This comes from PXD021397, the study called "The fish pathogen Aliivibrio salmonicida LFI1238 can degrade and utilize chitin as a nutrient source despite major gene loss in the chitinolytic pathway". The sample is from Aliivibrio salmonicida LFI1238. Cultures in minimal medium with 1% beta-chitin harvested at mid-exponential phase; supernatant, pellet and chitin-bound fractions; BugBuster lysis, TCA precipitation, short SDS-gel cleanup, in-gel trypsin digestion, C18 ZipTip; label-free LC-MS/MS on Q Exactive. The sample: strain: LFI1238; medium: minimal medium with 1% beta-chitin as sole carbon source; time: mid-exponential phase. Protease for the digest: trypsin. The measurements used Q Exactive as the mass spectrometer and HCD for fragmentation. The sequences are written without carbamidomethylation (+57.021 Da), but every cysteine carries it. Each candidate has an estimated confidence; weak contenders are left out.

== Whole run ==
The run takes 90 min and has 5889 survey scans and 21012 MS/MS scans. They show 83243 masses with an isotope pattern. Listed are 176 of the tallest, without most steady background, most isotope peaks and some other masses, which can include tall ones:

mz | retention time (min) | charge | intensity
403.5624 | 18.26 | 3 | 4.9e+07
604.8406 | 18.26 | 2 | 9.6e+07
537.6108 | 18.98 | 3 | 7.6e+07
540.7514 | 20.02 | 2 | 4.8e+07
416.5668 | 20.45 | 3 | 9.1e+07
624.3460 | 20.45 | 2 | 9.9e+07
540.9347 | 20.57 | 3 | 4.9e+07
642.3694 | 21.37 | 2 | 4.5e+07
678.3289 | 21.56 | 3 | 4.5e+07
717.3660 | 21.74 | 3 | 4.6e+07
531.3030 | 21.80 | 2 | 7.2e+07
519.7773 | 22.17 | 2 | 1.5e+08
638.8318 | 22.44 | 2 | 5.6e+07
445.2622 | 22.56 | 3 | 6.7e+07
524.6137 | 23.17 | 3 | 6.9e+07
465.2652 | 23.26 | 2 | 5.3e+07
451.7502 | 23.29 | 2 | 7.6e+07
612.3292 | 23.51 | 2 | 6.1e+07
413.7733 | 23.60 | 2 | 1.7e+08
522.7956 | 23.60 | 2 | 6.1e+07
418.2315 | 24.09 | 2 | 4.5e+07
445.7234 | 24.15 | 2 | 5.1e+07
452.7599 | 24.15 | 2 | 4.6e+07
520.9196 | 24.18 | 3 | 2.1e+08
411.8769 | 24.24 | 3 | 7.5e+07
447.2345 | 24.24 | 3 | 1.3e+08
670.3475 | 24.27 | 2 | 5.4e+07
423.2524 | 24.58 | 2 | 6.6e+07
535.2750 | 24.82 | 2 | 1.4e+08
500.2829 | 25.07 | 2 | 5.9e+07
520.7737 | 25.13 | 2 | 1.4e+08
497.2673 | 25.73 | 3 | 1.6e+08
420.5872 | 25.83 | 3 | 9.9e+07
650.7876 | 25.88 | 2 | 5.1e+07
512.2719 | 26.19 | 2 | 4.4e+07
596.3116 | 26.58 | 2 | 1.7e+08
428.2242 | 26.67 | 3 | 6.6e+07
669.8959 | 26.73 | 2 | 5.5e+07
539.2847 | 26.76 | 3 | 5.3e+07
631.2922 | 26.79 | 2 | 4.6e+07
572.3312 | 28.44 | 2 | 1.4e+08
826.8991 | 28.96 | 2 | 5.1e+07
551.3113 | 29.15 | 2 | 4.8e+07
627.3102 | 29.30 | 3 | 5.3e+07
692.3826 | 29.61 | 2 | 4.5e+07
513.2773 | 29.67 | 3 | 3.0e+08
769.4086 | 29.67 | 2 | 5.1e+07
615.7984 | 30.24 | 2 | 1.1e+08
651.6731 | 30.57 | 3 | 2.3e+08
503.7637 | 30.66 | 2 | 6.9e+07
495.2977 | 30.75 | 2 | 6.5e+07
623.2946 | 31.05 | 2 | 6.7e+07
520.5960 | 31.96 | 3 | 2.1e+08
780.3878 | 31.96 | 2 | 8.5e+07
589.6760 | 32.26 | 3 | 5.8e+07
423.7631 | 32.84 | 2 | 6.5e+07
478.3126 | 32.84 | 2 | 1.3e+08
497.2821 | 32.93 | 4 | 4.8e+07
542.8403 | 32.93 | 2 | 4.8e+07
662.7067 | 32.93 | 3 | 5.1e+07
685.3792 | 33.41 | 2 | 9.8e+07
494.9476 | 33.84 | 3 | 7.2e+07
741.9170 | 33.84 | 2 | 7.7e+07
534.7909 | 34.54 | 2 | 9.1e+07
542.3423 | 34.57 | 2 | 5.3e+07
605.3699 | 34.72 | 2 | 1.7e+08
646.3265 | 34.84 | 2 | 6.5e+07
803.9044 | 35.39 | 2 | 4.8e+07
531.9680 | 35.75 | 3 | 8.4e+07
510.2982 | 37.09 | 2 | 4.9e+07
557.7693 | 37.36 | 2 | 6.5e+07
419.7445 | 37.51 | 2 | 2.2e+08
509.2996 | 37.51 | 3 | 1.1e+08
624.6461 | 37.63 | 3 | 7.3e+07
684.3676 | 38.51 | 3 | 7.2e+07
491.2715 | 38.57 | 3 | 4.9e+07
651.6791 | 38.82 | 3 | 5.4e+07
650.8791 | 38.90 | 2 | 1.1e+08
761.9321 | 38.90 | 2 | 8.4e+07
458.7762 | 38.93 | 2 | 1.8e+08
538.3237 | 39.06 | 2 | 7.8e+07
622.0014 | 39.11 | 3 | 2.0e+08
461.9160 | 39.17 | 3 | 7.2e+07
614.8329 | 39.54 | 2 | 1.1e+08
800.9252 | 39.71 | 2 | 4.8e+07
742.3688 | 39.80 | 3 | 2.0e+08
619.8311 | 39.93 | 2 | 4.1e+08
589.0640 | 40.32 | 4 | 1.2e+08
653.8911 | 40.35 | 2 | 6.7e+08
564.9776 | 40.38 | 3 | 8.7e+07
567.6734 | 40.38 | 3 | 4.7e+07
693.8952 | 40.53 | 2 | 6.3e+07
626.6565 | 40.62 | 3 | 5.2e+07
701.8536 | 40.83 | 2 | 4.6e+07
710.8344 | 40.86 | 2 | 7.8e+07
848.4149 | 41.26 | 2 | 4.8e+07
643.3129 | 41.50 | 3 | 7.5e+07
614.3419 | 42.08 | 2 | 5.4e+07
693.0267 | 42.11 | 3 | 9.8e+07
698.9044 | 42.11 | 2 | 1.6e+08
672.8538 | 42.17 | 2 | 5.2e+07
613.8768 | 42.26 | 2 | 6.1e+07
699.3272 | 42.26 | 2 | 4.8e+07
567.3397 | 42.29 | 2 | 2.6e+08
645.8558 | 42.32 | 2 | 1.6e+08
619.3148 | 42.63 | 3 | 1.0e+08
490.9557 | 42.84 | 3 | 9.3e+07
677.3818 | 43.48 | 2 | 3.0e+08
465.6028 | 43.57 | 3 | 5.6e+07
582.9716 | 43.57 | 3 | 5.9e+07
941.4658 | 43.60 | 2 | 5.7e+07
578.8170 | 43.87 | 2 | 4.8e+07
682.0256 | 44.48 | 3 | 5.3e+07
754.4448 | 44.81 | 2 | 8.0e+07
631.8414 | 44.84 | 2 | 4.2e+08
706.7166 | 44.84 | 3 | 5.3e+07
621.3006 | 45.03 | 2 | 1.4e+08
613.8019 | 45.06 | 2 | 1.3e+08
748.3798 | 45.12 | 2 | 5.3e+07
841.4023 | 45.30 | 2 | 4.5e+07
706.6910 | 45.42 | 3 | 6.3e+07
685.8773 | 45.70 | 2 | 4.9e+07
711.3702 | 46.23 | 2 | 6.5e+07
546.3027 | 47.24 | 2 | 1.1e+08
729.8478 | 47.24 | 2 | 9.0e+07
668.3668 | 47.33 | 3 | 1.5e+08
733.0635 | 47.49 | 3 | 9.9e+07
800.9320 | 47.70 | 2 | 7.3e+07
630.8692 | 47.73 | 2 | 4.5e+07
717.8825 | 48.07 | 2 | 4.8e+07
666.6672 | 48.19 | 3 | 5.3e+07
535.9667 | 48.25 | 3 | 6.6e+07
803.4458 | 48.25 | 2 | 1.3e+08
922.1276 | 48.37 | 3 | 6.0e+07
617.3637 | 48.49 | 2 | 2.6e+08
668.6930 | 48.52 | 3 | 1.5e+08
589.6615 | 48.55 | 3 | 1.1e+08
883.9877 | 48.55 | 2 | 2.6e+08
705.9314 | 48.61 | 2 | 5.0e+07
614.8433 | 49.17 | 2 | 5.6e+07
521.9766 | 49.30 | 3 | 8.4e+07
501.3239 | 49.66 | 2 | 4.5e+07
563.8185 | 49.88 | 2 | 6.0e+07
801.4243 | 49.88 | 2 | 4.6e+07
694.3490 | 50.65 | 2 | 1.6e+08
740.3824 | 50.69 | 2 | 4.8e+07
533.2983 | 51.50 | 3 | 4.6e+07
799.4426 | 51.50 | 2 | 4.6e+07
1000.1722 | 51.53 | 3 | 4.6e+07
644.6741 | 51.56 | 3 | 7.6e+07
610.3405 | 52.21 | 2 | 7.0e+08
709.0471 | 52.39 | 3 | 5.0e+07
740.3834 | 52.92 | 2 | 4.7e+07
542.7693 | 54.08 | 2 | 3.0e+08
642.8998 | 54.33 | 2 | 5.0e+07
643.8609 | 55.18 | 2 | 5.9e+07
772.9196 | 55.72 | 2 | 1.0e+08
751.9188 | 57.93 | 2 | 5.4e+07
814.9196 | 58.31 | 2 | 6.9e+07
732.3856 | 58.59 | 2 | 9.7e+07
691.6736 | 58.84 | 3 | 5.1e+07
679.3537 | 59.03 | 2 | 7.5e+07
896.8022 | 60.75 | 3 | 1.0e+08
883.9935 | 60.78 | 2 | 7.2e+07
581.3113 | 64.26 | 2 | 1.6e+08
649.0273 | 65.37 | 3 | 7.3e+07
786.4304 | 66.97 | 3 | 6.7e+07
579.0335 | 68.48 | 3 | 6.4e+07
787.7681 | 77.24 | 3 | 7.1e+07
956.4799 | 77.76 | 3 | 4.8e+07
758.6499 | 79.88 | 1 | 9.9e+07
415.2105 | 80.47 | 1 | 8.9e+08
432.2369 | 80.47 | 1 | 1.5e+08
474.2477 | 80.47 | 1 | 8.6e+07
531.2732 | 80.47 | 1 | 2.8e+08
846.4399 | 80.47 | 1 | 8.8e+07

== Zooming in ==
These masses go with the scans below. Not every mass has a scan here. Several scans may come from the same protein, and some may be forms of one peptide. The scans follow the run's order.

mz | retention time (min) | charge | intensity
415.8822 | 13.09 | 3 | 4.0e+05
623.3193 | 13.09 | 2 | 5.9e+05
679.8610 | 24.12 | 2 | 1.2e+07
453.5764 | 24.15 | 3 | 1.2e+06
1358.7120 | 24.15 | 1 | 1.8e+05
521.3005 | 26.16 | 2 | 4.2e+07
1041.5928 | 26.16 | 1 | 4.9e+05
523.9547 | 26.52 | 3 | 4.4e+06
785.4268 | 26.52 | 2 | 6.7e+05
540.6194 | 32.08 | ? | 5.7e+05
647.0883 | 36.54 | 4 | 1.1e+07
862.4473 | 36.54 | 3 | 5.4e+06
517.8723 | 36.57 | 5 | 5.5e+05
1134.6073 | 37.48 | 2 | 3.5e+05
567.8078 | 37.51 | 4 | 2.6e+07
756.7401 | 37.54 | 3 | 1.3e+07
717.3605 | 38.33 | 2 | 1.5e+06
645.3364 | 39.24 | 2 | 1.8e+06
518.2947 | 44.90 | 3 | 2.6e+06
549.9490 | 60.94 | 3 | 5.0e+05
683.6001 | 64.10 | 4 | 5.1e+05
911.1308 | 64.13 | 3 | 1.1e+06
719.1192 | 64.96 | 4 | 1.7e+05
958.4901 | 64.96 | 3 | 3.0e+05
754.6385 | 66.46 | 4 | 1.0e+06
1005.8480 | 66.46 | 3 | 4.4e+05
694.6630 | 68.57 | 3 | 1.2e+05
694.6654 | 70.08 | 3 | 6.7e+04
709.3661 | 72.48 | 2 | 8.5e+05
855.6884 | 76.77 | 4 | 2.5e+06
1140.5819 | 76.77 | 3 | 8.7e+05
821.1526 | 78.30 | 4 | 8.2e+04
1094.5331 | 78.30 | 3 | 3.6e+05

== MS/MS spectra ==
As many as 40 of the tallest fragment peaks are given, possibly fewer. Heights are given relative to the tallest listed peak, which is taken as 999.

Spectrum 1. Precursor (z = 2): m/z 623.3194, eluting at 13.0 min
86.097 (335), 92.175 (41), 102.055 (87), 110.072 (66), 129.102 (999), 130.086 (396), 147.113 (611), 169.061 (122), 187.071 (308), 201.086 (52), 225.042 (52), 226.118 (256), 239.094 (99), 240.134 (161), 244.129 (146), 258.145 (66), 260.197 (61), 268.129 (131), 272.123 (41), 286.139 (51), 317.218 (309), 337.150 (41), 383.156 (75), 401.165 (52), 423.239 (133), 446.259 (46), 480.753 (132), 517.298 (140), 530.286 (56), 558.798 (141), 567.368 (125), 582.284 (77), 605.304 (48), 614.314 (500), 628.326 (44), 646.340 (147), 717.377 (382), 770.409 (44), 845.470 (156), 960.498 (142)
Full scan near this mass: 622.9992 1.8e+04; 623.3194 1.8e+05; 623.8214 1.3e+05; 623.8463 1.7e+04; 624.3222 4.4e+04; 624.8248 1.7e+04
Peptide: EGVDKAEAEGLK (confidence 99%)
From: Large ribosomal subunit protein bL12 (rplL, B6ENR4)
Fragment ions:
| m/z | ion |
|---|---|
| 86.10 | imm(L/I) |
| 102.06 | a1 |
| 129.10 | y1-H2O |
| 130.09 | y1-NH3 |
| 147.11 | y1 |
| 169.06 | b2-H2O |
| 187.07 | b2 |
| 201.09 | int(AE) |
| 244.13 | int(DK) |
| 258.15 | a3 |
| 260.20 | y2 |
| 268.13 | b3-H2O |
| 272.12 | int(GVD) |
| 286.14 | b3 |
| 317.22 | y3 |
| 383.16 | b4-H2O |
| 401.17 | b4 |
| 423.24 | y8^2 |
| 446.26 | y4 |
| 480.75 | y9^2 |
| 517.30 | y5 |
| 530.29 | y10^2 |
| 558.80 | y11^2 |
| 582.28 | b6-H2O |
| 614.31 | precursor-H2O^2 |
| 628.33 | y6-H2O |
| 646.34 | y6 |
| 717.38 | y7 |
| 845.47 | y8 |
| 960.50 | y9 |

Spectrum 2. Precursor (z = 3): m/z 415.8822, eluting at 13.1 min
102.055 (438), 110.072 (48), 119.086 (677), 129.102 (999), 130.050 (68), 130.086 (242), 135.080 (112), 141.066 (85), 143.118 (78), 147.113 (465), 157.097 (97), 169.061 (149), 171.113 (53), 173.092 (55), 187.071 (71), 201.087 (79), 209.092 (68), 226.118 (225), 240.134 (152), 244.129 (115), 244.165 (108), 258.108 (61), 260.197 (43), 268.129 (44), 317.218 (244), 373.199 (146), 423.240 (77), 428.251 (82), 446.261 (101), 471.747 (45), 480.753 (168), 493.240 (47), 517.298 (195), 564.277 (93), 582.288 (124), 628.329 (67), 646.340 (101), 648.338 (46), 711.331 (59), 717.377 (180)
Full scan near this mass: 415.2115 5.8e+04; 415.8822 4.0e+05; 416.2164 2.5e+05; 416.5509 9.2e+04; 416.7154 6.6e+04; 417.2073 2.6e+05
The same neutral mass as scan 1, at another charge and at about the same time. Shared peaks include scan 1's y2, y3, y4, y5, y6, y7, y8^2 and y9^2.
Peptide: EGVDKAEAEGLK (confidence 99%)
From: Large ribosomal subunit protein bL12 (rplL, B6ENR4)
Fragment ions:
| m/z | ion |
|---|---|
| 102.06 | a1 |
| 129.10 | y1-H2O |
| 130.09 | y1-NH3 |
| 143.12 | int(GL-CO) |
| 147.11 | y1 |
| 157.10 | int(GV) |
| 169.06 | b2-H2O |
| 171.11 | int(GL) |
| 173.09 | int(AE-CO) |
| 187.07 | b2 |
| 201.09 | int(AE) |
| 244.13 | int(DK) |
| 258.11 | int(AEG) |
| 260.20 | y2 |
| 268.13 | b3-H2O |
| 317.22 | y3 |
| 423.24 | y8^2 |
| 428.25 | y4-H2O |
| 446.26 | y4 |
| 471.75 | y9-H2O^2 |
| 480.75 | y9^2 |
| 517.30 | y5 |
| 582.29 | b6-H2O |
| 628.33 | y6-H2O |
| 646.34 | y6 |
| 711.33 | b7-H2O |
| 717.38 | y7 |

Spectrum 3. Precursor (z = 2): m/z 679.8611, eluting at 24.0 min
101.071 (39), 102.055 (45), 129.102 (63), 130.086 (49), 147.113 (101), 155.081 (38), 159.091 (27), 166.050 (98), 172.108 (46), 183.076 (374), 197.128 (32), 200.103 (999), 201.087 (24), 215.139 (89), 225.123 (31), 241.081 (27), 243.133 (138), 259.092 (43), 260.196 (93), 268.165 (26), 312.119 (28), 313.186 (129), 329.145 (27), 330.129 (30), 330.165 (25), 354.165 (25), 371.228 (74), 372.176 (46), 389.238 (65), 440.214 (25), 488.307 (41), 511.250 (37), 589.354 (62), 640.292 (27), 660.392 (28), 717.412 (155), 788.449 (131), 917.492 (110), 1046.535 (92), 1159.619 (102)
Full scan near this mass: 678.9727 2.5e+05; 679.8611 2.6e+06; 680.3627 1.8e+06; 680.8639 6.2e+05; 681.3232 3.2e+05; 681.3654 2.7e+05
Peptide: AQLEEAGATVEIK (confidence 99%)
From: Large ribosomal subunit protein bL12 (rplL, B6ENR4)
Fragment ions:
| m/z | ion |
|---|---|
| 101.07 | imm(Q) |
| 102.06 | imm(E) |
| 129.10 | y1-H2O |
| 130.09 | y1-NH3 |
| 147.11 | y1 |
| 172.11 | a2 |
| 183.08 | b2-NH3 |
| 200.10 | b2 |
| 201.09 | int(EA) |
| 215.14 | int(LE-CO) |
| 225.12 | int(LE-H2O) |
| 241.08 | int(EE-H2O) |
| 243.13 | int(LE) |
| 259.09 | int(EE) |
| 260.20 | y2 |
| 312.12 | int(EEA-H2O) |
| 313.19 | b3 |
| 329.15 | int(EAGA) |
| 330.13 | int(EEA) |
| 330.17 | int(TVE) |
| 354.17 | int(LEE-H2O) |
| 371.23 | y3-H2O |
| 372.18 | int(LEE) |
| 389.24 | y3 |
| 488.31 | y4 |
| 589.35 | y5 |
| 660.39 | y6 |
| 717.41 | y7 |
| 788.45 | y8 |
| 917.49 | y9 |
| 1046.54 | y10 |
| 1159.62 | y11 |

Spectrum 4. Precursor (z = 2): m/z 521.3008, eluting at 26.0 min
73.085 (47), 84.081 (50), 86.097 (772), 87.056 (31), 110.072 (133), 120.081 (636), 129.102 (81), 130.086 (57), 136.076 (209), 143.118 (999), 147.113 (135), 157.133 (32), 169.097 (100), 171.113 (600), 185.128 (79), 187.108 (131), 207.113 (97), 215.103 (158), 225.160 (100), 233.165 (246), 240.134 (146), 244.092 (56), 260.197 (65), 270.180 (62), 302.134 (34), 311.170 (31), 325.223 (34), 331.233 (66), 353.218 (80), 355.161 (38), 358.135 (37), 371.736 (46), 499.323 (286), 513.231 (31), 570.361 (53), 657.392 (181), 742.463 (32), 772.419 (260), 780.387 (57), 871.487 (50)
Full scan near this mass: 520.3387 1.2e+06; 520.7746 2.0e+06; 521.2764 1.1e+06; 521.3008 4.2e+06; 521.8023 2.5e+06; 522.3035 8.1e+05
Peptide: GLVDSAPAALK (confidence 99%)
From: Large ribosomal subunit protein bL12 (rplL, B6ENR4)
Fragment ions:
| m/z | ion |
|---|---|
| 84.08 | imm(K-NH3) |
| 86.10 | imm(L/I) |
| 129.10 | y1-H2O |
| 130.09 | y1-NH3 |
| 143.12 | a2 |
| 147.11 | y1 |
| 157.13 | int(AL-CO) |
| 169.10 | int(AP) |
| 171.11 | b2 |
| 185.13 | int(AL) |
| 187.11 | int(VD-CO) |
| 215.10 | int(VD) |
| 240.13 | int(APA) |
| 260.20 | y2 |
| 270.18 | b3 |
| 302.13 | int(VDS) |
| 311.17 | int(APAA) |
| 331.23 | y3 |
| 353.22 | int(PAAL) |
| 499.32 | y5 |
| 570.36 | y6 |
| 657.39 | y7 |
| 772.42 | y8 |
| 871.49 | y9 |

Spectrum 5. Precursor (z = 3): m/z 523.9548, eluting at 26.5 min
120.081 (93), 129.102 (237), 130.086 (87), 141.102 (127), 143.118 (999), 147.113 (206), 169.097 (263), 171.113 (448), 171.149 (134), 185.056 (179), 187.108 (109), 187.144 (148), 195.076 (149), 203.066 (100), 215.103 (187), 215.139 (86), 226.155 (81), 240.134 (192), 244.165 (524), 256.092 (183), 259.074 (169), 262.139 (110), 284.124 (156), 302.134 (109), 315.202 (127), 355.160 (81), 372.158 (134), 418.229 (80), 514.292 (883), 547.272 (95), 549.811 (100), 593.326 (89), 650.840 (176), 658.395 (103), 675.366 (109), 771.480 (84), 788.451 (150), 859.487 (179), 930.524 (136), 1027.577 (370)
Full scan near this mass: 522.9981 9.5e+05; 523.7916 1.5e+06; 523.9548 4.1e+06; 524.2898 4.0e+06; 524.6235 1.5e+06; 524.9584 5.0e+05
Compared with scan 4, the neutral mass is about 528.26 Da heavier. Recurring here: that scan's b2 and y1. Shifted by that mass: scan 4's y2 to 788.45 (y7 here), y3 to 859.49 (y8 here), y5 to 1027.58 (y10 here).
Peptide: GLVDSAPAALKEGVDK (confidence 99%)
From: Large ribosomal subunit protein bL12 (rplL, B6ENR4)
Fragment ions:
| m/z | ion |
|---|---|
| 129.10 | y1-H2O |
| 130.09 | y1-NH3 |
| 141.10 | int(AP-CO) |
| 143.12 | a2 |
| 147.11 | y1 |
| 169.10 | int(AP) |
| 171.11 | b2 |
| 185.06 | int(DS-H2O) |
| 187.11 | int(VD-CO) |
| 203.07 | int(DS) |
| 215.10 | int(VD) |
| 240.13 | int(APA) |
| 262.14 | y2 |
| 284.12 | int(VDS-H2O) |
| 302.13 | int(VDS) |
| 418.23 | y4 |
| 514.29 | y10^2 |
| 547.27 | y5 |
| 549.81 | y11^2 |
| 593.33 | y12^2 |
| 650.84 | y13^2 |
| 675.37 | y6 |
| 788.45 | y7 |
| 859.49 | y8 |
| 930.52 | y9 |
| 1027.58 | y10 |

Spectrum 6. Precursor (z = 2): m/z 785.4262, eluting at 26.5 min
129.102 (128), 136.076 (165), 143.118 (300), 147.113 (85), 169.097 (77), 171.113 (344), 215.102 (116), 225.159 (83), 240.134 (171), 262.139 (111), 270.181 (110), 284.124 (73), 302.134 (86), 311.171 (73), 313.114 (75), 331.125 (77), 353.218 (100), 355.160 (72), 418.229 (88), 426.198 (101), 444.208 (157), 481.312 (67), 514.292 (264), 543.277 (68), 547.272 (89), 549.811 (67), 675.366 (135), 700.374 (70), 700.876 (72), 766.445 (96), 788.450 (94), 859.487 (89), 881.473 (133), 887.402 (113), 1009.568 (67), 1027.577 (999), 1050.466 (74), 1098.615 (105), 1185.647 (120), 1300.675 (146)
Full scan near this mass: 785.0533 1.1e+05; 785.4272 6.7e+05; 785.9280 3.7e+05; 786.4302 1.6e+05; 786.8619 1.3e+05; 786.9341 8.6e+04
Same neutral mass as scan 5, in a different charge state and at about the same time. Recurring here: that scan's y4, y5, y6, y7, y8, y10, y10^2 and y11^2.
Peptide: GLVDSAPAALKEGVDK (confidence 99%)
From: Large ribosomal subunit protein bL12 (rplL, B6ENR4)
Fragment ions:
| m/z | ion |
|---|---|
| 129.10 | y1-H2O |
| 143.12 | a2 |
| 147.11 | y1 |
| 169.10 | int(AP) |
| 171.11 | b2 |
| 215.10 | int(VD) |
| 240.13 | int(APA) |
| 262.14 | y2 |
| 270.18 | b3 |
| 284.12 | int(VDS-H2O) |
| 302.13 | int(VDS) |
| 311.17 | int(APAA) |
| 353.22 | int(PAAL) |
| 418.23 | y4 |
| 481.31 | int(PAALK) |
| 514.29 | y10^2 |
| 543.28 | b6 |
| 547.27 | y5 |
| 549.81 | y11^2 |
| 675.37 | y6 |
| 700.37 | y14^2 |
| 700.88 | y14^2+i |
| 788.45 | y7 |
| 859.49 | y8 |
| 1009.57 | y10-H2O |
| 1027.58 | y10 |
| 1098.62 | y11 |
| 1185.65 | y12 |
| 1300.68 | y13 |

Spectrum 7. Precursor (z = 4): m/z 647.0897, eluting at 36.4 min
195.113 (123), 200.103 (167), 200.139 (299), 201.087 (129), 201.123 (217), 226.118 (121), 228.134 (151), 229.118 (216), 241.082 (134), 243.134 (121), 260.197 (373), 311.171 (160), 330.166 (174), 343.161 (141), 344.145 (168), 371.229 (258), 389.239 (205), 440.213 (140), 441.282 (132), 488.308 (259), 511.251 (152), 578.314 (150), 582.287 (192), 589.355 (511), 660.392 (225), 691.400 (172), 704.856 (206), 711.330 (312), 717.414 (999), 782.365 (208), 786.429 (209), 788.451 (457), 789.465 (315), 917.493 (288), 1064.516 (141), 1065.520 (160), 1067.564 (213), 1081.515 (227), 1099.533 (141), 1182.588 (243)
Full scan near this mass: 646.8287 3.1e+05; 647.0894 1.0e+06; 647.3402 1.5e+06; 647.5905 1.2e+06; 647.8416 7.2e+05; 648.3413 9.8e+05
Against scan 3, this peptide measures about 1226.62 Da heavier. Recurring here: scan 3's y2, y3, y4, y5, y6, y7, y8 and y9.
Peptide: EGVDKAEAEGLKAQLEEAGATVEIK (confidence 90%)
From: Large ribosomal subunit protein bL12 (rplL, B6ENR4)
Fragment ions:
| m/z | ion |
|---|---|
| 200.10 | int(AQ) |
| 200.14 | int(KA) |
| 201.09 | int(AE) |
| 201.12 | int(TV) |
| 229.12 | int(VE) |
| 243.13 | int(LE) |
| 260.20 | y2 |
| 330.17 | int(TVE) |
| 371.23 | y3-H2O |
| 389.24 | y3 |
| 441.28 | int(LKAQ) |
| 488.31 | y4 |
| 511.25 | b5-H2O |
| 582.29 | b6-H2O |
| 589.36 | y5 |
| 660.39 | y6 |
| 704.86 | b14-H2O^2 |
| 711.33 | b7-H2O |
| 717.41 | y7 |
| 782.37 | b8-H2O |
| 788.45 | y8 |
| 917.49 | y9 |
| 1081.52 | b11-H2O |
| 1099.53 | b11 |

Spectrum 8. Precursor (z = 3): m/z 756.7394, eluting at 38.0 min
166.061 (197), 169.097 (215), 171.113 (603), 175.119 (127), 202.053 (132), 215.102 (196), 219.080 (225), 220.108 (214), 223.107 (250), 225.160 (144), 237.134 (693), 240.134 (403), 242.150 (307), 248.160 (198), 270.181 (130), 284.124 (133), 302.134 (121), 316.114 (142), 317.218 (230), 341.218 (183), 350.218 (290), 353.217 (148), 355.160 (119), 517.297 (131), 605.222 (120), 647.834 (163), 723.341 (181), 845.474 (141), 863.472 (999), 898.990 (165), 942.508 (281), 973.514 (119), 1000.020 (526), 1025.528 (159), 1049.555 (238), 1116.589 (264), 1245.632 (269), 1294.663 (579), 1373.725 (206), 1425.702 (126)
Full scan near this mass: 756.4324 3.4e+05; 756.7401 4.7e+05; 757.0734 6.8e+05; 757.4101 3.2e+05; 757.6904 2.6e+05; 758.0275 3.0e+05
Against scan 5, the neutral mass is about 698.35 Da heavier. The peaks in common include scan 5's b2. Moved by the same mass, divided by the ion's charge: scan 5's y1 to 845.47 (y8 here), y4 to 1116.59 (y11 here), y5 to 1245.63 (y12 here), y6 to 1373.73 (y13 here), y10^2 to 863.47 (y17^2 here).
Peptide: GLVDSAPAALKEGVDKAEAEGLK (confidence 99%)
From: Large ribosomal subunit protein bL12 (rplL, B6ENR4)
Fragment ions:
| m/z | ion |
|---|---|
| 169.10 | int(AP) |
| 171.11 | b2 |
| 215.10 | int(VD) |
| 240.13 | int(APA) |
| 270.18 | b3 |
| 284.12 | int(VDS-H2O) |
| 302.13 | int(VDS) |
| 317.22 | y3 |
| 353.22 | int(PAAL) |
| 517.30 | y5 |
| 845.47 | y8 |
| 863.47 | y17^2 |
| 898.99 | y18^2 |
| 942.51 | y19^2 |
| 1000.02 | y20^2 |
| 1049.56 | y21^2 |
| 1116.59 | y11 |
| 1245.63 | y12 |
| 1373.73 | y13 |
Apparently also in the isolation window: AM(ox)ADEALQMPTAAEIEAHVEK, charge 3, m/z 757.69; its peaks: b2 219.08, b6 605.22, y9 1025.53, y12 1294.66, y13 1425.70

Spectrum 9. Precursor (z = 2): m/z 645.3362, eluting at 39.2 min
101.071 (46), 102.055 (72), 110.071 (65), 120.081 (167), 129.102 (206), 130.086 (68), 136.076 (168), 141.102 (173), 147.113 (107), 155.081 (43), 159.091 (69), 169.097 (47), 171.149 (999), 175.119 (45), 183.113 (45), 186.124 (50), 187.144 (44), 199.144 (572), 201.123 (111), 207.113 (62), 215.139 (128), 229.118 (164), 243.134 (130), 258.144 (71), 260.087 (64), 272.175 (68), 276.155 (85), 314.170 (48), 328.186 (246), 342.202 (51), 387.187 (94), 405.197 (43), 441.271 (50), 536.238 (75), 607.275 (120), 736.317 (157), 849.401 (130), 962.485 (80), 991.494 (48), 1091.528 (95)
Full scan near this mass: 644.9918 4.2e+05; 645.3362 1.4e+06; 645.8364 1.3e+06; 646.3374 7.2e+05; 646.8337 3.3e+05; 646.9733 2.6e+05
Peptide: VVELIEAMEEK (confidence 99%)
From: Large ribosomal subunit protein bL12 (rplL, B6ENR4)
Fragment ions:
| m/z | ion |
|---|---|
| 102.06 | imm(E) |
| 129.10 | y1-H2O |
| 130.09 | y1-NH3 |
| 147.11 | y1 |
| 171.15 | a2 |
| 199.14 | b2 |
| 201.12 | int(VE-CO) |
| 215.14 | int(EL-CO) |
| 229.12 | int(VE) |
| 243.13 | int(EL) |
| 258.14 | y2-H2O |
| 276.16 | y2 |
| 314.17 | int(IEA) |
| 328.19 | b3 |
| 342.20 | int(VEL) |
| 387.19 | y3-H2O |
| 405.20 | y3 |
| 441.27 | b4 |
| 536.24 | y4 |
| 607.28 | y5 |
| 736.32 | y6 |
| 849.40 | y7 |
| 962.49 | y8 |
| 1091.53 | y9 |

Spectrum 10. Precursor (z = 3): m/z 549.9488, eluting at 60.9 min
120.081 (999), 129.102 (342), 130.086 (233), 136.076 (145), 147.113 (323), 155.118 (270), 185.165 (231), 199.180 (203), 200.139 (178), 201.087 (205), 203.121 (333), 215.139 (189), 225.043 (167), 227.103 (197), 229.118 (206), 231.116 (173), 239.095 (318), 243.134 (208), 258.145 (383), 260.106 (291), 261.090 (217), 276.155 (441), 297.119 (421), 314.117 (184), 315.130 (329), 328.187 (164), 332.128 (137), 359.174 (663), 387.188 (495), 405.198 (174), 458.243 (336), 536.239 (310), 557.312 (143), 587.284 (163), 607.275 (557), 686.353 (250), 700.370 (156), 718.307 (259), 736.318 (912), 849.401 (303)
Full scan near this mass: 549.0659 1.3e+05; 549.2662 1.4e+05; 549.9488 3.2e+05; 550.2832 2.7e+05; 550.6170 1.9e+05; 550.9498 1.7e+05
Against scan 9, this peptide measures about 358.17 Da heavier. Recurring here: that scan's y1, y2, y3, y4, y5, y6 and y7. Shifted by that mass: that scan's b2 to 557.31 (b5 here), b3 to 686.35 (b6 here).
Peptide: VMQVVELIEAMEEK (confidence 99%)
From: Large ribosomal subunit protein bL12 (rplL, B6ENR4)
Fragment ions:
| m/z | ion |
|---|---|
| 129.10 | y1-H2O |
| 130.09 | y1-NH3 |
| 147.11 | y1 |
| 201.09 | int(EA) |
| 203.12 | a2 |
| 215.14 | int(EL-CO) |
| 229.12 | int(VE) |
| 231.12 | b2 |
| 243.13 | int(EL) |
| 258.15 | y2-H2O |
| 260.11 | y4-NH3^2 |
| 261.09 | int(ME) |
| 276.16 | y2 |
| 314.12 | int(EAM-H2O) |
| 328.19 | int(VVE) |
| 332.13 | int(EAM) |
| 359.17 | b3 |
| 387.19 | y3-H2O |
| 405.20 | y3 |
| 458.24 | b4 |
| 536.24 | y4 |
| 557.31 | b5 |
| 587.28 | y10-NH3^2 |
| 607.28 | y5 |
| 686.35 | b6 |
| 718.31 | y6-H2O |
| 736.32 | y6 |
| 849.40 | y7 |

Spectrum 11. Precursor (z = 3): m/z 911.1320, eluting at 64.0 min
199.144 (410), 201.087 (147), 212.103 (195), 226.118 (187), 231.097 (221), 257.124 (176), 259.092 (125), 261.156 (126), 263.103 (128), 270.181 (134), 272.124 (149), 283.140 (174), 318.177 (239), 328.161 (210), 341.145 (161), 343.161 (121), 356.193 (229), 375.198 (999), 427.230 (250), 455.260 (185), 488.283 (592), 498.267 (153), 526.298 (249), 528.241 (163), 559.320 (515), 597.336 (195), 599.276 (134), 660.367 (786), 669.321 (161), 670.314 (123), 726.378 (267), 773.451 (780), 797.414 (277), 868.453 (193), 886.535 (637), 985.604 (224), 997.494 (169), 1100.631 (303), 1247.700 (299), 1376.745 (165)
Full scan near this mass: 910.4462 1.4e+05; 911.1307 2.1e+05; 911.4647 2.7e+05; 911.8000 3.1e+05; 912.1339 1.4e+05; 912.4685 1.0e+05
Peptide: VVAGGAAAEAAEEQTEFDVILTAIGGNK (confidence 99%)
From: Large ribosomal subunit protein bL12 (rplL, B6ENR4)
Fragment ions:
| m/z | ion |
|---|---|
| 199.14 | b2 |
| 201.09 | int(AE) |
| 231.10 | int(TE) |
| 257.12 | int(AGGA) |
| 259.09 | int(EE) |
| 261.16 | y2 |
| 263.10 | int(FD) |
| 270.18 | b3 |
| 272.12 | int(AAE) |
| 318.18 | y3 |
| 343.16 | int(AAAE) |
| 375.20 | y4 |
| 455.26 | b6 |
| 488.28 | y5 |
| 526.30 | b7 |
| 559.32 | y6 |
| 597.34 | b8 |
| 660.37 | y7 |
| 726.38 | b9 |
| 773.45 | y8 |
| 797.41 | b10 |
| 868.45 | b11 |
| 886.54 | y9 |
| 985.60 | y10 |
| 997.49 | b12 |
| 1100.63 | y11 |
| 1247.70 | y12 |
| 1376.75 | y13 |

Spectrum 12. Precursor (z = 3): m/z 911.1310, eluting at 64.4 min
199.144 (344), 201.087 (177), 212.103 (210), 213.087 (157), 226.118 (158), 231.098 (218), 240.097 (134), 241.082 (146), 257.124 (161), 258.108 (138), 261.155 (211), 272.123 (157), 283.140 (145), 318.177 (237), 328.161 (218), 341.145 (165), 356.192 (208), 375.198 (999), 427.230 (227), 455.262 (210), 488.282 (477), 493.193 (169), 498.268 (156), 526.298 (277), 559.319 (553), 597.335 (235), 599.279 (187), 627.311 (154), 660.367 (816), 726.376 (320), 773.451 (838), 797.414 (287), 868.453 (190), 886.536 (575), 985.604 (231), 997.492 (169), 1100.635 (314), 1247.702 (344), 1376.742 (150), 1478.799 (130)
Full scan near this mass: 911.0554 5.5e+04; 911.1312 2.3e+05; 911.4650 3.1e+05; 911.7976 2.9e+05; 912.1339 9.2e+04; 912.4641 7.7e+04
Same precursor as scan 11 and at about the same time. Recurring here: scan 11's y6, y7, y8, y9, y10, y11, y12 and y13.
Peptide: VVAGGAAAEAAEEQTEFDVILTAIGGNK (confidence 99%)
From: Large ribosomal subunit protein bL12 (rplL, B6ENR4)
Fragment ions:
| m/z | ion |
|---|---|
| 199.14 | b2 |
| 201.09 | int(AE) |
| 213.09 | int(TE-H2O) |
| 231.10 | int(TE) |
| 240.10 | int(EQ-H2O) |
| 257.12 | int(AGGA) |
| 258.11 | int(EQ) |
| 261.16 | y2 |
| 272.12 | int(AAE) |
| 318.18 | y3 |
| 375.20 | y4 |
| 455.26 | b6 |
| 488.28 | y5 |
| 493.19 | int(TEFD) |
| 526.30 | b7 |
| 559.32 | y6 |
| 597.34 | b8 |
| 660.37 | y7 |
| 726.38 | b9 |
| 773.45 | y8 |
| 797.41 | b10 |
| 868.45 | b11 |
| 886.54 | y9 |
| 985.60 | y10 |
| 997.49 | b12 |
| 1100.64 | y11 |
| 1247.70 | y12 |
| 1376.74 | y13 |

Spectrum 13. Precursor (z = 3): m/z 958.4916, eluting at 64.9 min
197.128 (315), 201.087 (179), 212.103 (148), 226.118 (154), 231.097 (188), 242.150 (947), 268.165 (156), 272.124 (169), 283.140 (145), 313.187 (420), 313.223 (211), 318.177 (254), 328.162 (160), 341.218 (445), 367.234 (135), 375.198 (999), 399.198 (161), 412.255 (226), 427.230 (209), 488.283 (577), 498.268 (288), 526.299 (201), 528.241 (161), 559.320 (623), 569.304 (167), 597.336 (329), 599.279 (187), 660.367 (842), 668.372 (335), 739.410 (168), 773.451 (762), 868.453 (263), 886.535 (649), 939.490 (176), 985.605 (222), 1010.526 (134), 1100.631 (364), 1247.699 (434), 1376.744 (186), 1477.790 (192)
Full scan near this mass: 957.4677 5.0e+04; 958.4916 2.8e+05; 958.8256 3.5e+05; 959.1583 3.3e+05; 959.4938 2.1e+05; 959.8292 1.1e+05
Relative to scan 11, this peptide measures about 142.08 Da heavier. Shared peaks include that scan's y6, y7, y8, y9, y10, y11, y12 and y13. Moved by the same mass: that scan's b2 to 341.22 (b4 here), b3 to 412.26 (b5 here), b6 to 597.34 (b8 here), b7 to 668.37 (b9 here), b8 to 739.41 (b10 here).
Peptide: AAVVAGGAAAEAAEEQTEFDVILTAIGGNK (confidence 99%)
From: Large ribosomal subunit protein bL12 (rplL, B6ENR4)
Fragment ions:
| m/z | ion |
|---|---|
| 201.09 | int(AE) |
| 231.10 | int(TE) |
| 242.15 | b3 |
| 272.12 | int(AAE) |
| 313.22 | a4 |
| 318.18 | y3 |
| 341.22 | b4 |
| 375.20 | y4 |
| 412.26 | b5 |
| 488.28 | y5 |
| 526.30 | b7 |
| 559.32 | y6 |
| 597.34 | b8 |
| 660.37 | y7 |
| 668.37 | b9 |
| 739.41 | b10 |
| 773.45 | y8 |
| 868.45 | b11 |
| 886.54 | y9 |
| 939.49 | b12 |
| 985.61 | y10 |
| 1010.53 | b13 |
| 1100.63 | y11 |
| 1247.70 | y12 |
| 1376.74 | y13 |
| 1477.79 | y14 |

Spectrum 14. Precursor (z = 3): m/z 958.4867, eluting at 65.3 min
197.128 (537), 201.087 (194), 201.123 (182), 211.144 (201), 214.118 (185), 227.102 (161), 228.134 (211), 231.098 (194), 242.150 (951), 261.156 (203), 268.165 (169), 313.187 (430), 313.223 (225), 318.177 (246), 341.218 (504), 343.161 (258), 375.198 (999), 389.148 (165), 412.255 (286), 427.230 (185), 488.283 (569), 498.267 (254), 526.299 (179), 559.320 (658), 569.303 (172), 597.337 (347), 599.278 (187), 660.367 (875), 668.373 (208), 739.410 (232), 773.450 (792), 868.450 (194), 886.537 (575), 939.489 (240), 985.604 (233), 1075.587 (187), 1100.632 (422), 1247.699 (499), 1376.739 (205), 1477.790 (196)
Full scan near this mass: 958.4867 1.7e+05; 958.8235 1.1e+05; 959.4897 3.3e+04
Same precursor as scan 13 and at about the same time. Recurring here: that scan's y7, y8, y9, y10, y11, y12, y13 and y14.
Peptide: AAVVAGGAAAEAAEEQTEFDVILTAIGGNK (confidence 99%)
From: Large ribosomal subunit protein bL12 (rplL, B6ENR4)
Fragment ions:
| m/z | ion |
|---|---|
| 201.09 | int(AE) |
| 214.12 | int(AAA) |
| 228.13 | int(VAG) |
| 231.10 | int(TE) |
| 242.15 | b3 |
| 261.16 | y2 |
| 313.22 | a4 |
| 318.18 | y3 |
| 341.22 | b4 |
| 343.16 | int(AAAE) |
| 375.20 | y4 |
| 412.26 | b5 |
| 488.28 | y5 |
| 526.30 | b7 |
| 559.32 | y6 |
| 597.34 | b8 |
| 660.37 | y7 |
| 668.37 | b9 |
| 739.41 | b10 |
| 773.45 | y8 |
| 868.45 | b11 |
| 886.54 | y9 |
| 939.49 | b12 |
| 985.60 | y10 |
| 1100.63 | y11 |
| 1247.70 | y12 |
| 1376.74 | y13 |
| 1477.79 | y14 |

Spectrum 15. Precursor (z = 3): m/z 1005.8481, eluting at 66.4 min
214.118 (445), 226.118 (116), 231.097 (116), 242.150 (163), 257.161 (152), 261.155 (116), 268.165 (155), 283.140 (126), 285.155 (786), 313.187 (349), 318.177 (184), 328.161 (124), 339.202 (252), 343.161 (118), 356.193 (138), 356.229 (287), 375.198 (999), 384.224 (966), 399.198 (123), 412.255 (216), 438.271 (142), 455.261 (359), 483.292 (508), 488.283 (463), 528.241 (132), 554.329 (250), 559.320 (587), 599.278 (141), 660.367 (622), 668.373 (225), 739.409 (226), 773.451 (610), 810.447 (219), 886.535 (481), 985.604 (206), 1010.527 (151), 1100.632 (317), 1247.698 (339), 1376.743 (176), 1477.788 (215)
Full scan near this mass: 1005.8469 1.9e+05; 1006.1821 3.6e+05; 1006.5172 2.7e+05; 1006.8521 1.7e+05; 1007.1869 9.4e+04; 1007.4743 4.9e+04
Relative to scan 13, this peptide measures about 142.07 Da heavier. Recurring here: scan 13's y7, y8, y9, y10, y11, y12, y13 and y14. Moved by the same mass: that scan's b3 to 384.22 (b5 here), b4 to 483.29 (b6 here), b5 to 554.33 (b7 here), b7 to 668.37 (b9 here), b8 to 739.41 (b10 here).
Peptide: AAAAVVAGGAAAEAAEEQTEFDVILTAIGGNK (confidence 99%)
From: Large ribosomal subunit protein bL12 (rplL, B6ENR4)
Fragment ions:
| m/z | ion |
|---|---|
| 214.12 | b3 |
| 231.10 | int(TE) |
| 242.15 | int(AAV) |
| 257.16 | a4 |
| 261.16 | y2 |
| 285.16 | b4 |
| 313.19 | int(AAAV) |
| 318.18 | y3 |
| 343.16 | int(AAAE) |
| 356.23 | a5 |
| 375.20 | y4 |
| 384.22 | b5 |
| 483.29 | b6 |
| 488.28 | y5 |
| 554.33 | b7 |
| 559.32 | y6 |
| 660.37 | y7 |
| 668.37 | b9 |
| 739.41 | b10 |
| 773.45 | y8 |
| 810.45 | b11 |
| 886.54 | y9 |
| 985.60 | y10 |
| 1010.53 | b13 |
| 1100.63 | y11 |
| 1247.70 | y12 |
| 1376.74 | y13 |
| 1477.79 | y14 |

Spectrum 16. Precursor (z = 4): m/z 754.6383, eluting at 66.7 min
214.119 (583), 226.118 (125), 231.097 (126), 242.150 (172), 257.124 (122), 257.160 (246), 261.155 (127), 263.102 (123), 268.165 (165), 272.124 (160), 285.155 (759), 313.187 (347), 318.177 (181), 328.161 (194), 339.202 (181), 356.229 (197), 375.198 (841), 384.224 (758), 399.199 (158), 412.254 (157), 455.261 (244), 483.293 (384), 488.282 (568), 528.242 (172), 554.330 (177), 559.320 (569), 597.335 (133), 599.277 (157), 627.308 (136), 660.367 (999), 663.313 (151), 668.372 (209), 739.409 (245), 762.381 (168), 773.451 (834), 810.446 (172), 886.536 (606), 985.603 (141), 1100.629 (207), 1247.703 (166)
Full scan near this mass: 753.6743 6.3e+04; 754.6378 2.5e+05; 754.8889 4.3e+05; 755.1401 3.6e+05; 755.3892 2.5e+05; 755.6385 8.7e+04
The same neutral mass as scan 15, at another charge and at about the same time. The peaks in common include that scan's y5, y6, y7, y8, y9, y10, y11 and y12.
Peptide: AAAAVVAGGAAAEAAEEQTEFDVILTAIGGNK (confidence 99%)
From: Large ribosomal subunit protein bL12 (rplL, B6ENR4)
Fragment ions:
| m/z | ion |
|---|---|
| 214.12 | b3 |
| 231.10 | int(TE) |
| 242.15 | int(AAV) |
| 257.12 | int(AGGA) |
| 257.16 | a4 |
| 261.16 | y2 |
| 263.10 | int(FD) |
| 272.12 | int(AAE) |
| 285.16 | b4 |
| 313.19 | int(AAAV) |
| 318.18 | y3 |
| 356.23 | a5 |
| 375.20 | y4 |
| 384.22 | b5 |
| 483.29 | b6 |
| 488.28 | y5 |
| 554.33 | b7 |
| 559.32 | y6 |
| 660.37 | y7 |
| 668.37 | b9 |
| 739.41 | b10 |
| 773.45 | y8 |
| 810.45 | b11 |
| 886.54 | y9 |
| 985.60 | y10 |
| 1100.63 | y11 |
| 1247.70 | y12 |

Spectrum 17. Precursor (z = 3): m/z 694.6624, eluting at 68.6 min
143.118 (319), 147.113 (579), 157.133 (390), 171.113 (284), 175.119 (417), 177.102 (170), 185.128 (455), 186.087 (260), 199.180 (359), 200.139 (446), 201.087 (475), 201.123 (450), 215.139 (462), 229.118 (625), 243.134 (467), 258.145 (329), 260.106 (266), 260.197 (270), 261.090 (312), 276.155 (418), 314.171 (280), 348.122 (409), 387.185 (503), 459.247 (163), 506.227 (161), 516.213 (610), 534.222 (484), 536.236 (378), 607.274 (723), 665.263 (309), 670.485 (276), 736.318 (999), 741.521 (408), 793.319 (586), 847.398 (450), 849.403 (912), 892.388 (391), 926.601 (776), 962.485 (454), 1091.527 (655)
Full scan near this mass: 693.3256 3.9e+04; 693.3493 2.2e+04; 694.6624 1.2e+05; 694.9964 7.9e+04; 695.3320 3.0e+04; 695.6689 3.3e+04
Against scan 10, this peptide measures about 434.14 Da heavier. The peaks in common include scan 10's y1, y2, y4, y5, y6 and y7. Shifted by that mass: scan 10's b2 to 665.26 (b6 here), b3 to 793.32 (b7 here), b4 to 892.39 (b8 here).
Peptide: AEM(ox)SVMQVVELIEAMEEK (confidence 99%)
From: Large ribosomal subunit protein bL12 (rplL, B6ENR4)
Fragment ions:
| m/z | ion |
|---|---|
| 147.11 | y1 |
| 201.09 | b2 |
| 201.12 | int(VE-CO) |
| 215.14 | int(EL-CO) |
| 229.12 | int(VE) |
| 243.13 | int(EL) |
| 258.15 | y2-H2O |
| 260.11 | y4-NH3^2 |
| 261.09 | int(ME) |
| 276.16 | y2 |
| 314.17 | int(IEA) |
| 348.12 | b3 |
| 387.19 | y3-H2O |
| 506.23 | a5 |
| 516.21 | b5-H2O |
| 534.22 | b5 |
| 536.24 | y4 |
| 607.27 | y5 |
| 665.26 | b6 |
| 736.32 | y6 |
| 793.32 | b7 |
| 849.40 | y7 |
| 892.39 | b8 |
| 962.49 | y8 |
| 1091.53 | y9 |

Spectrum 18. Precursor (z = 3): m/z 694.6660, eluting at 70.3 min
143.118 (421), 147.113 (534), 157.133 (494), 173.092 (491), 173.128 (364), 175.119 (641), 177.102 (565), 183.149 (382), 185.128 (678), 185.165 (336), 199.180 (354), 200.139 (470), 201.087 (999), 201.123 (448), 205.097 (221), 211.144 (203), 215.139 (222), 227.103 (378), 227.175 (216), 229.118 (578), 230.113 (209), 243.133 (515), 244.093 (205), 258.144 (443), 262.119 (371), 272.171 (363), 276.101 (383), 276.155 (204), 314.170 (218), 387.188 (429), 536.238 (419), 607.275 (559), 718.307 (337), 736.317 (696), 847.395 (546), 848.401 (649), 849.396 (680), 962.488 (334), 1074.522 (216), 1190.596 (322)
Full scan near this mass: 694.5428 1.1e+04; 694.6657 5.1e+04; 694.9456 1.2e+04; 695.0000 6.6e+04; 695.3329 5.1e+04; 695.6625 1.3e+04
Same precursor as scan 17, but 2 min later. A modification may sit on another residue here, which would move the fragments between the two sites. The peaks in common include that scan's b2, y1, y2, y4, y5, y6, y7 and y8.
Peptide: AEMSVM(ox)QVVELIEAMEEK (confidence 65%) / AEM(ox)SVMQVVELIEAMEEK (confidence 30%)
Positional isomers that this scan does not fully resolve.
From: Large ribosomal subunit protein bL12 (rplL, B6ENR4)
Fragment ions under the best match:
| m/z | ion |
|---|---|
| 147.11 | y1 |
| 173.09 | a2 |
| 201.09 | b2 |
| 258.14 | y2-H2O |
| 276.16 | y2 |
| 314.17 | int(IEA) |
| 387.19 | y3-H2O |
| 536.24 | y4 |
| 607.28 | y5 |
| 718.31 | y6-H2O |
| 736.32 | y6 |
| 849.40 | y7 |
| 962.49 | y8 |
| 1190.60 | y10 |

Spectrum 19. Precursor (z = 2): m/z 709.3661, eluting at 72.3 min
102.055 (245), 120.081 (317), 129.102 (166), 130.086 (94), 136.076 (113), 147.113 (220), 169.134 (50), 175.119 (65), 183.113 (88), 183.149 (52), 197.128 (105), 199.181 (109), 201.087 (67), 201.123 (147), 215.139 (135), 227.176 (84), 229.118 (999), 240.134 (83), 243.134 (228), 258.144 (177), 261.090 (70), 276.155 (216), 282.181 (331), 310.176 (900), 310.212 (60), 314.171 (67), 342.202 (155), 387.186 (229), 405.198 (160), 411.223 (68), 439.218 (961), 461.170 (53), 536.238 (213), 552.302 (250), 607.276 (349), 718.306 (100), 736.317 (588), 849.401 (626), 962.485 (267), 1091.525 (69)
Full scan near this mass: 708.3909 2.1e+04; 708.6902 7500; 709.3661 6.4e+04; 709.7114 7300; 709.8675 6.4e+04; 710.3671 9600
Relative to scan 9, the neutral mass is about 128.06 Da heavier. The peaks in common include that scan's y2, y3, y4, y5, y6, y7, y8 and y9.
Peptide: QVVELIEAMEEK (confidence 99%)
From: Large ribosomal subunit protein bL12 (rplL, B6ENR4)
Fragment ions:
| m/z | ion |
|---|---|
| 102.06 | imm(E) |
| 129.10 | y1-H2O |
| 130.09 | y1-NH3 |
| 147.11 | y1 |
| 199.18 | int(LI-CO) |
| 201.09 | int(EA) |
| 201.12 | int(VE-CO) |
| 215.14 | int(EL-CO) |
| 227.18 | int(LI) |
| 229.12 | int(VE) |
| 243.13 | int(EL) |
| 258.14 | y2-H2O |
| 261.09 | int(ME) |
| 276.16 | y2 |
| 310.18 | b3-NH3 |
| 314.17 | int(IEA) |
| 342.20 | int(VEL) |
| 387.19 | y3-H2O |
| 405.20 | y3 |
| 439.22 | b4-NH3 |
| 461.17 | int(EAME) |
| 536.24 | y4 |
| 552.30 | b5-NH3 |
| 607.28 | y5 |
| 718.31 | y6-H2O |
| 736.32 | y6 |
| 849.40 | y7 |
| 962.49 | y8 |
| 1091.53 | y9 |

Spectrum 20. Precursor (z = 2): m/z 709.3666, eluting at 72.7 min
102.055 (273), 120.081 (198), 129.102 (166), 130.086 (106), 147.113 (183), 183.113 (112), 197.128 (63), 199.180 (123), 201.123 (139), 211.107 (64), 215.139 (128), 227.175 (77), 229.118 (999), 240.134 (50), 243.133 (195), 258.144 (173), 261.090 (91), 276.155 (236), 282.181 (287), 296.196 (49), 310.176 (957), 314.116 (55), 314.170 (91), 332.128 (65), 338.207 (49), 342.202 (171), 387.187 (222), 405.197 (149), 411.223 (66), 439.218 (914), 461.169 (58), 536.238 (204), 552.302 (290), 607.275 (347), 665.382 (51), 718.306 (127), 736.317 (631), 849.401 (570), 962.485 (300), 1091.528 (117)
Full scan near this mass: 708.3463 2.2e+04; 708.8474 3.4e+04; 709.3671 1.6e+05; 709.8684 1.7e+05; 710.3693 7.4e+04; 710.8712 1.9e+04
Same precursor as scan 19 and at about the same time. The peaks in common include scan 19's y2, y3, y4, y5, y6, y7, y8 and y9.
Peptide: QVVELIEAMEEK (confidence 99%)
From: Large ribosomal subunit protein bL12 (rplL, B6ENR4)
Fragment ions:
| m/z | ion |
|---|---|
| 102.06 | imm(E) |
| 129.10 | y1-H2O |
| 130.09 | y1-NH3 |
| 147.11 | y1 |
| 199.18 | int(LI-CO) |
| 201.12 | int(VE-CO) |
| 211.11 | b2-NH3 |
| 215.14 | int(EL-CO) |
| 227.18 | int(LI) |
| 229.12 | int(VE) |
| 243.13 | int(EL) |
| 258.14 | y2-H2O |
| 261.09 | int(ME) |
| 276.16 | y2 |
| 310.18 | b3-NH3 |
| 314.12 | int(EAM-H2O) |
| 314.17 | int(IEA) |
| 332.13 | int(EAM) |
| 342.20 | int(VEL) |
| 387.19 | y3-H2O |
| 405.20 | y3 |
| 439.22 | b4-NH3 |
| 461.17 | int(EAME) |
| 536.24 | y4 |
| 552.30 | b5-NH3 |
| 607.28 | y5 |
| 665.38 | b6-NH3 |
| 718.31 | y6-H2O |
| 736.32 | y6 |
| 849.40 | y7 |
| 962.49 | y8 |
| 1091.53 | y9 |

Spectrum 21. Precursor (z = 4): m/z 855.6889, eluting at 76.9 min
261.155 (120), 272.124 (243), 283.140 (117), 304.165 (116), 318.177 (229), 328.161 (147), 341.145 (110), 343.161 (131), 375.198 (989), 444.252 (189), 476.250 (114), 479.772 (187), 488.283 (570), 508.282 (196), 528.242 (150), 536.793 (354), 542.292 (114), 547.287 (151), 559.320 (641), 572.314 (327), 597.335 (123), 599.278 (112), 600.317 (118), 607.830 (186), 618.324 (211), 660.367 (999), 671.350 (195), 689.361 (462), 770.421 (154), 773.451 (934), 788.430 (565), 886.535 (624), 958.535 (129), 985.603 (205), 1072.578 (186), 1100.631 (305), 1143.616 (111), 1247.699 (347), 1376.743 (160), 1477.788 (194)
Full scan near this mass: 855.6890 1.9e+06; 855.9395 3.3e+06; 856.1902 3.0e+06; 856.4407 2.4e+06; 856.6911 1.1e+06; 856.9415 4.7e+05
Compared with scan 16, the neutral mass is about 404.20 Da heavier. Recurring here: that scan's y5, y6, y7, y8, y9, y10, y11 and y12. Moved by the same mass: scan 16's b3 to 618.32 (b7 here), b4 to 689.36 (b8 here), b5 to 788.43 (b9 here), b7 to 958.54 (b11 here), b9 to 1072.58 (b13 here).
Peptide: FGVTAAAAVVAGGAAAEAAEEQTEFDVILTAIGGNK (confidence 99%)
From: Large ribosomal subunit protein bL12 (rplL, B6ENR4)
Fragment ions:
| m/z | ion |
|---|---|
| 261.16 | y2 |
| 272.12 | int(AAE) |
| 304.17 | b3 |
| 318.18 | y3 |
| 343.16 | int(AAAE) |
| 375.20 | y4 |
| 476.25 | b5 |
| 488.28 | y5 |
| 542.29 | y6-NH3 |
| 547.29 | b6 |
| 559.32 | y6 |
| 600.32 | b7-H2O |
| 618.32 | b7 |
| 660.37 | y7 |
| 671.35 | b8-H2O |
| 689.36 | b8 |
| 770.42 | b9-H2O |
| 773.45 | y8 |
| 788.43 | b9 |
| 886.54 | y9 |
| 958.54 | b11 |
| 985.60 | y10 |
| 1072.58 | b13 |
| 1100.63 | y11 |
| 1143.62 | b14 |
| 1247.70 | y12 |
| 1376.74 | y13 |
| 1477.79 | y14 |

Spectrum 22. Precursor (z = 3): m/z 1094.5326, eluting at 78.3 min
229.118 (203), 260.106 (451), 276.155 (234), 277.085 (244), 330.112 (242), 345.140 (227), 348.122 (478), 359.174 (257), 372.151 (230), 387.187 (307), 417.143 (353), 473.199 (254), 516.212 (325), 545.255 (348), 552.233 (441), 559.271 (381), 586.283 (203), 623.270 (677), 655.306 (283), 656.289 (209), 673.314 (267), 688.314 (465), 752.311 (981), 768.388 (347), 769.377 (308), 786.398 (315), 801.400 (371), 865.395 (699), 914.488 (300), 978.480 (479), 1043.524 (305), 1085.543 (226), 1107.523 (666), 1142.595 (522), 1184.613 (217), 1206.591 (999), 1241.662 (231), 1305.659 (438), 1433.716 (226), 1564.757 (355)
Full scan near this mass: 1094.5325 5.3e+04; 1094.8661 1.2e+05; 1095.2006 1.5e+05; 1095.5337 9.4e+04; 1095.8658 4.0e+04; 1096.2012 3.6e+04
Peptide: SITNEQILDAVAEM(ox)SVMQVVELIEAM(ox)EEK (confidence 95%)
From: Large ribosomal subunit protein bL12 (rplL, B6ENR4)
Fragment ions:
| m/z | ion |
|---|---|
| 229.12 | int(LD) |
| 260.11 | int(MQ) |
| 276.16 | y2 |
| 277.09 | int(EM(ox)) |
| 330.11 | int(AEM(ox)-H2O) |
| 345.14 | int(TNE) |
| 348.12 | int(AEM(ox)) |
| 359.17 | int(VMQ) |
| 372.15 | int(NEQ) |
| 387.19 | y3-H2O |
| 473.20 | int(TNEQ) |
| 545.26 | b5 |
| 552.23 | y4 |
| 559.27 | y5-CH4SO |
| 623.27 | y5 |
| 655.31 | b6-H2O |
| 656.29 | b6-NH3 |
| 673.31 | b6 |
| 688.31 | y6-CH4SO |
| 752.31 | y6 |
| 768.39 | b7-H2O |
| 769.38 | b7-NH3 |
| 786.40 | b7 |
| 801.40 | y7-CH4SO |
| 865.40 | y7 |
| 978.48 | y8 |
| 1043.52 | y9-CH4SO |
| 1085.54 | b10 |
| 1107.52 | y9 |
| 1142.60 | y10-CH4SO |
| 1184.61 | b11 |
| 1206.59 | y10 |
| 1241.66 | y11-CH4SO |
| 1305.66 | y11 |
| 1433.72 | y12 |
| 1564.76 | y13 |

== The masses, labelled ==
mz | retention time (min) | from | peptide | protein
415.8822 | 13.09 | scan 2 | EGVDKAEAEGLK | rplL
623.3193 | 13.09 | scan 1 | EGVDKAEAEGLK | rplL
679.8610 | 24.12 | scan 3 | AQLEEAGATVEIK | rplL
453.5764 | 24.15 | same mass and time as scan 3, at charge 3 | AQLEEAGATVEIK | rplL
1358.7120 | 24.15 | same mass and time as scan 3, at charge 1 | AQLEEAGATVEIK | rplL
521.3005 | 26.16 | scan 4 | GLVDSAPAALK | rplL
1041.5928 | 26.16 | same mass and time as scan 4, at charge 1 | GLVDSAPAALK | rplL
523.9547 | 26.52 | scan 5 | GLVDSAPAALKEGVDK | rplL
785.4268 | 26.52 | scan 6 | GLVDSAPAALKEGVDK | rplL
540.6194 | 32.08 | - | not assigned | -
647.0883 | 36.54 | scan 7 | EGVDKAEAEGLKAQLEEAGATVEIK | rplL
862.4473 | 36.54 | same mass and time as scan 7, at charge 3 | EGVDKAEAEGLKAQLEEAGATVEIK | rplL
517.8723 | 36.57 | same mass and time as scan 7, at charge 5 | EGVDKAEAEGLKAQLEEAGATVEIK | rplL
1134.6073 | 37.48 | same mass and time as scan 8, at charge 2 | GLVDSAPAALKEGVDKAEAEGLK | rplL
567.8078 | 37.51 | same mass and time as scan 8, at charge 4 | GLVDSAPAALKEGVDKAEAEGLK | rplL
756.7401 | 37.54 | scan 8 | GLVDSAPAALKEGVDKAEAEGLK | rplL
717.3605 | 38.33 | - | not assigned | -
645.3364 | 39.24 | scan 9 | VVELIEAMEEK | rplL
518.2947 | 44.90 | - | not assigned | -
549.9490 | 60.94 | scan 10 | VMQVVELIEAMEEK | rplL
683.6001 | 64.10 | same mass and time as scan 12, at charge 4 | VVAGGAAAEAAEEQTEFDVILTAIGGNK | rplL
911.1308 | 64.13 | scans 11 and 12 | VVAGGAAAEAAEEQTEFDVILTAIGGNK | rplL
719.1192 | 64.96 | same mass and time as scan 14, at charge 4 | AAVVAGGAAAEAAEEQTEFDVILTAIGGNK | rplL
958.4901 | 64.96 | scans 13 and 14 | AAVVAGGAAAEAAEEQTEFDVILTAIGGNK | rplL
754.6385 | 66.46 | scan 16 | AAAAVVAGGAAAEAAEEQTEFDVILTAIGGNK | rplL
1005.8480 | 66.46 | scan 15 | AAAAVVAGGAAAEAAEEQTEFDVILTAIGGNK | rplL
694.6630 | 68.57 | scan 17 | AEM(ox)SVMQVVELIEAMEEK | rplL
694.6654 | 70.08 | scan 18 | AEMSVM(ox)QVVELIEAMEEK (site uncertain) | rplL
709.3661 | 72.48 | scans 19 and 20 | QVVELIEAMEEK | rplL
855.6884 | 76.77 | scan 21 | FGVTAAAAVVAGGAAAEAAEEQTEFDVILTAIGGNK | rplL
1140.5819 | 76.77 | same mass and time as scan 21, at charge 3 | FGVTAAAAVVAGGAAAEAAEEQTEFDVILTAIGGNK | rplL
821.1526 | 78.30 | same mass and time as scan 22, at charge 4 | SITNEQILDAVAEM(ox)SVMQVVELIEAM(ox)EEK | rplL
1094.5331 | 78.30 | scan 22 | SITNEQILDAVAEM(ox)SVMQVVELIEAM(ox)EEK | rplL

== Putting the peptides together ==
- Scans 1, 2, 3, 4, 5, 6, 7, 8, 9, 10, 11, 12, 13, 14, 15, 16, 17, 18, 19, 20, 21 and 22: 15 peptides of Large ribosomal subunit protein bL12 (rplL, B6ENR4). These scans cover residues 2-66 and 86-121 of its 121 residues.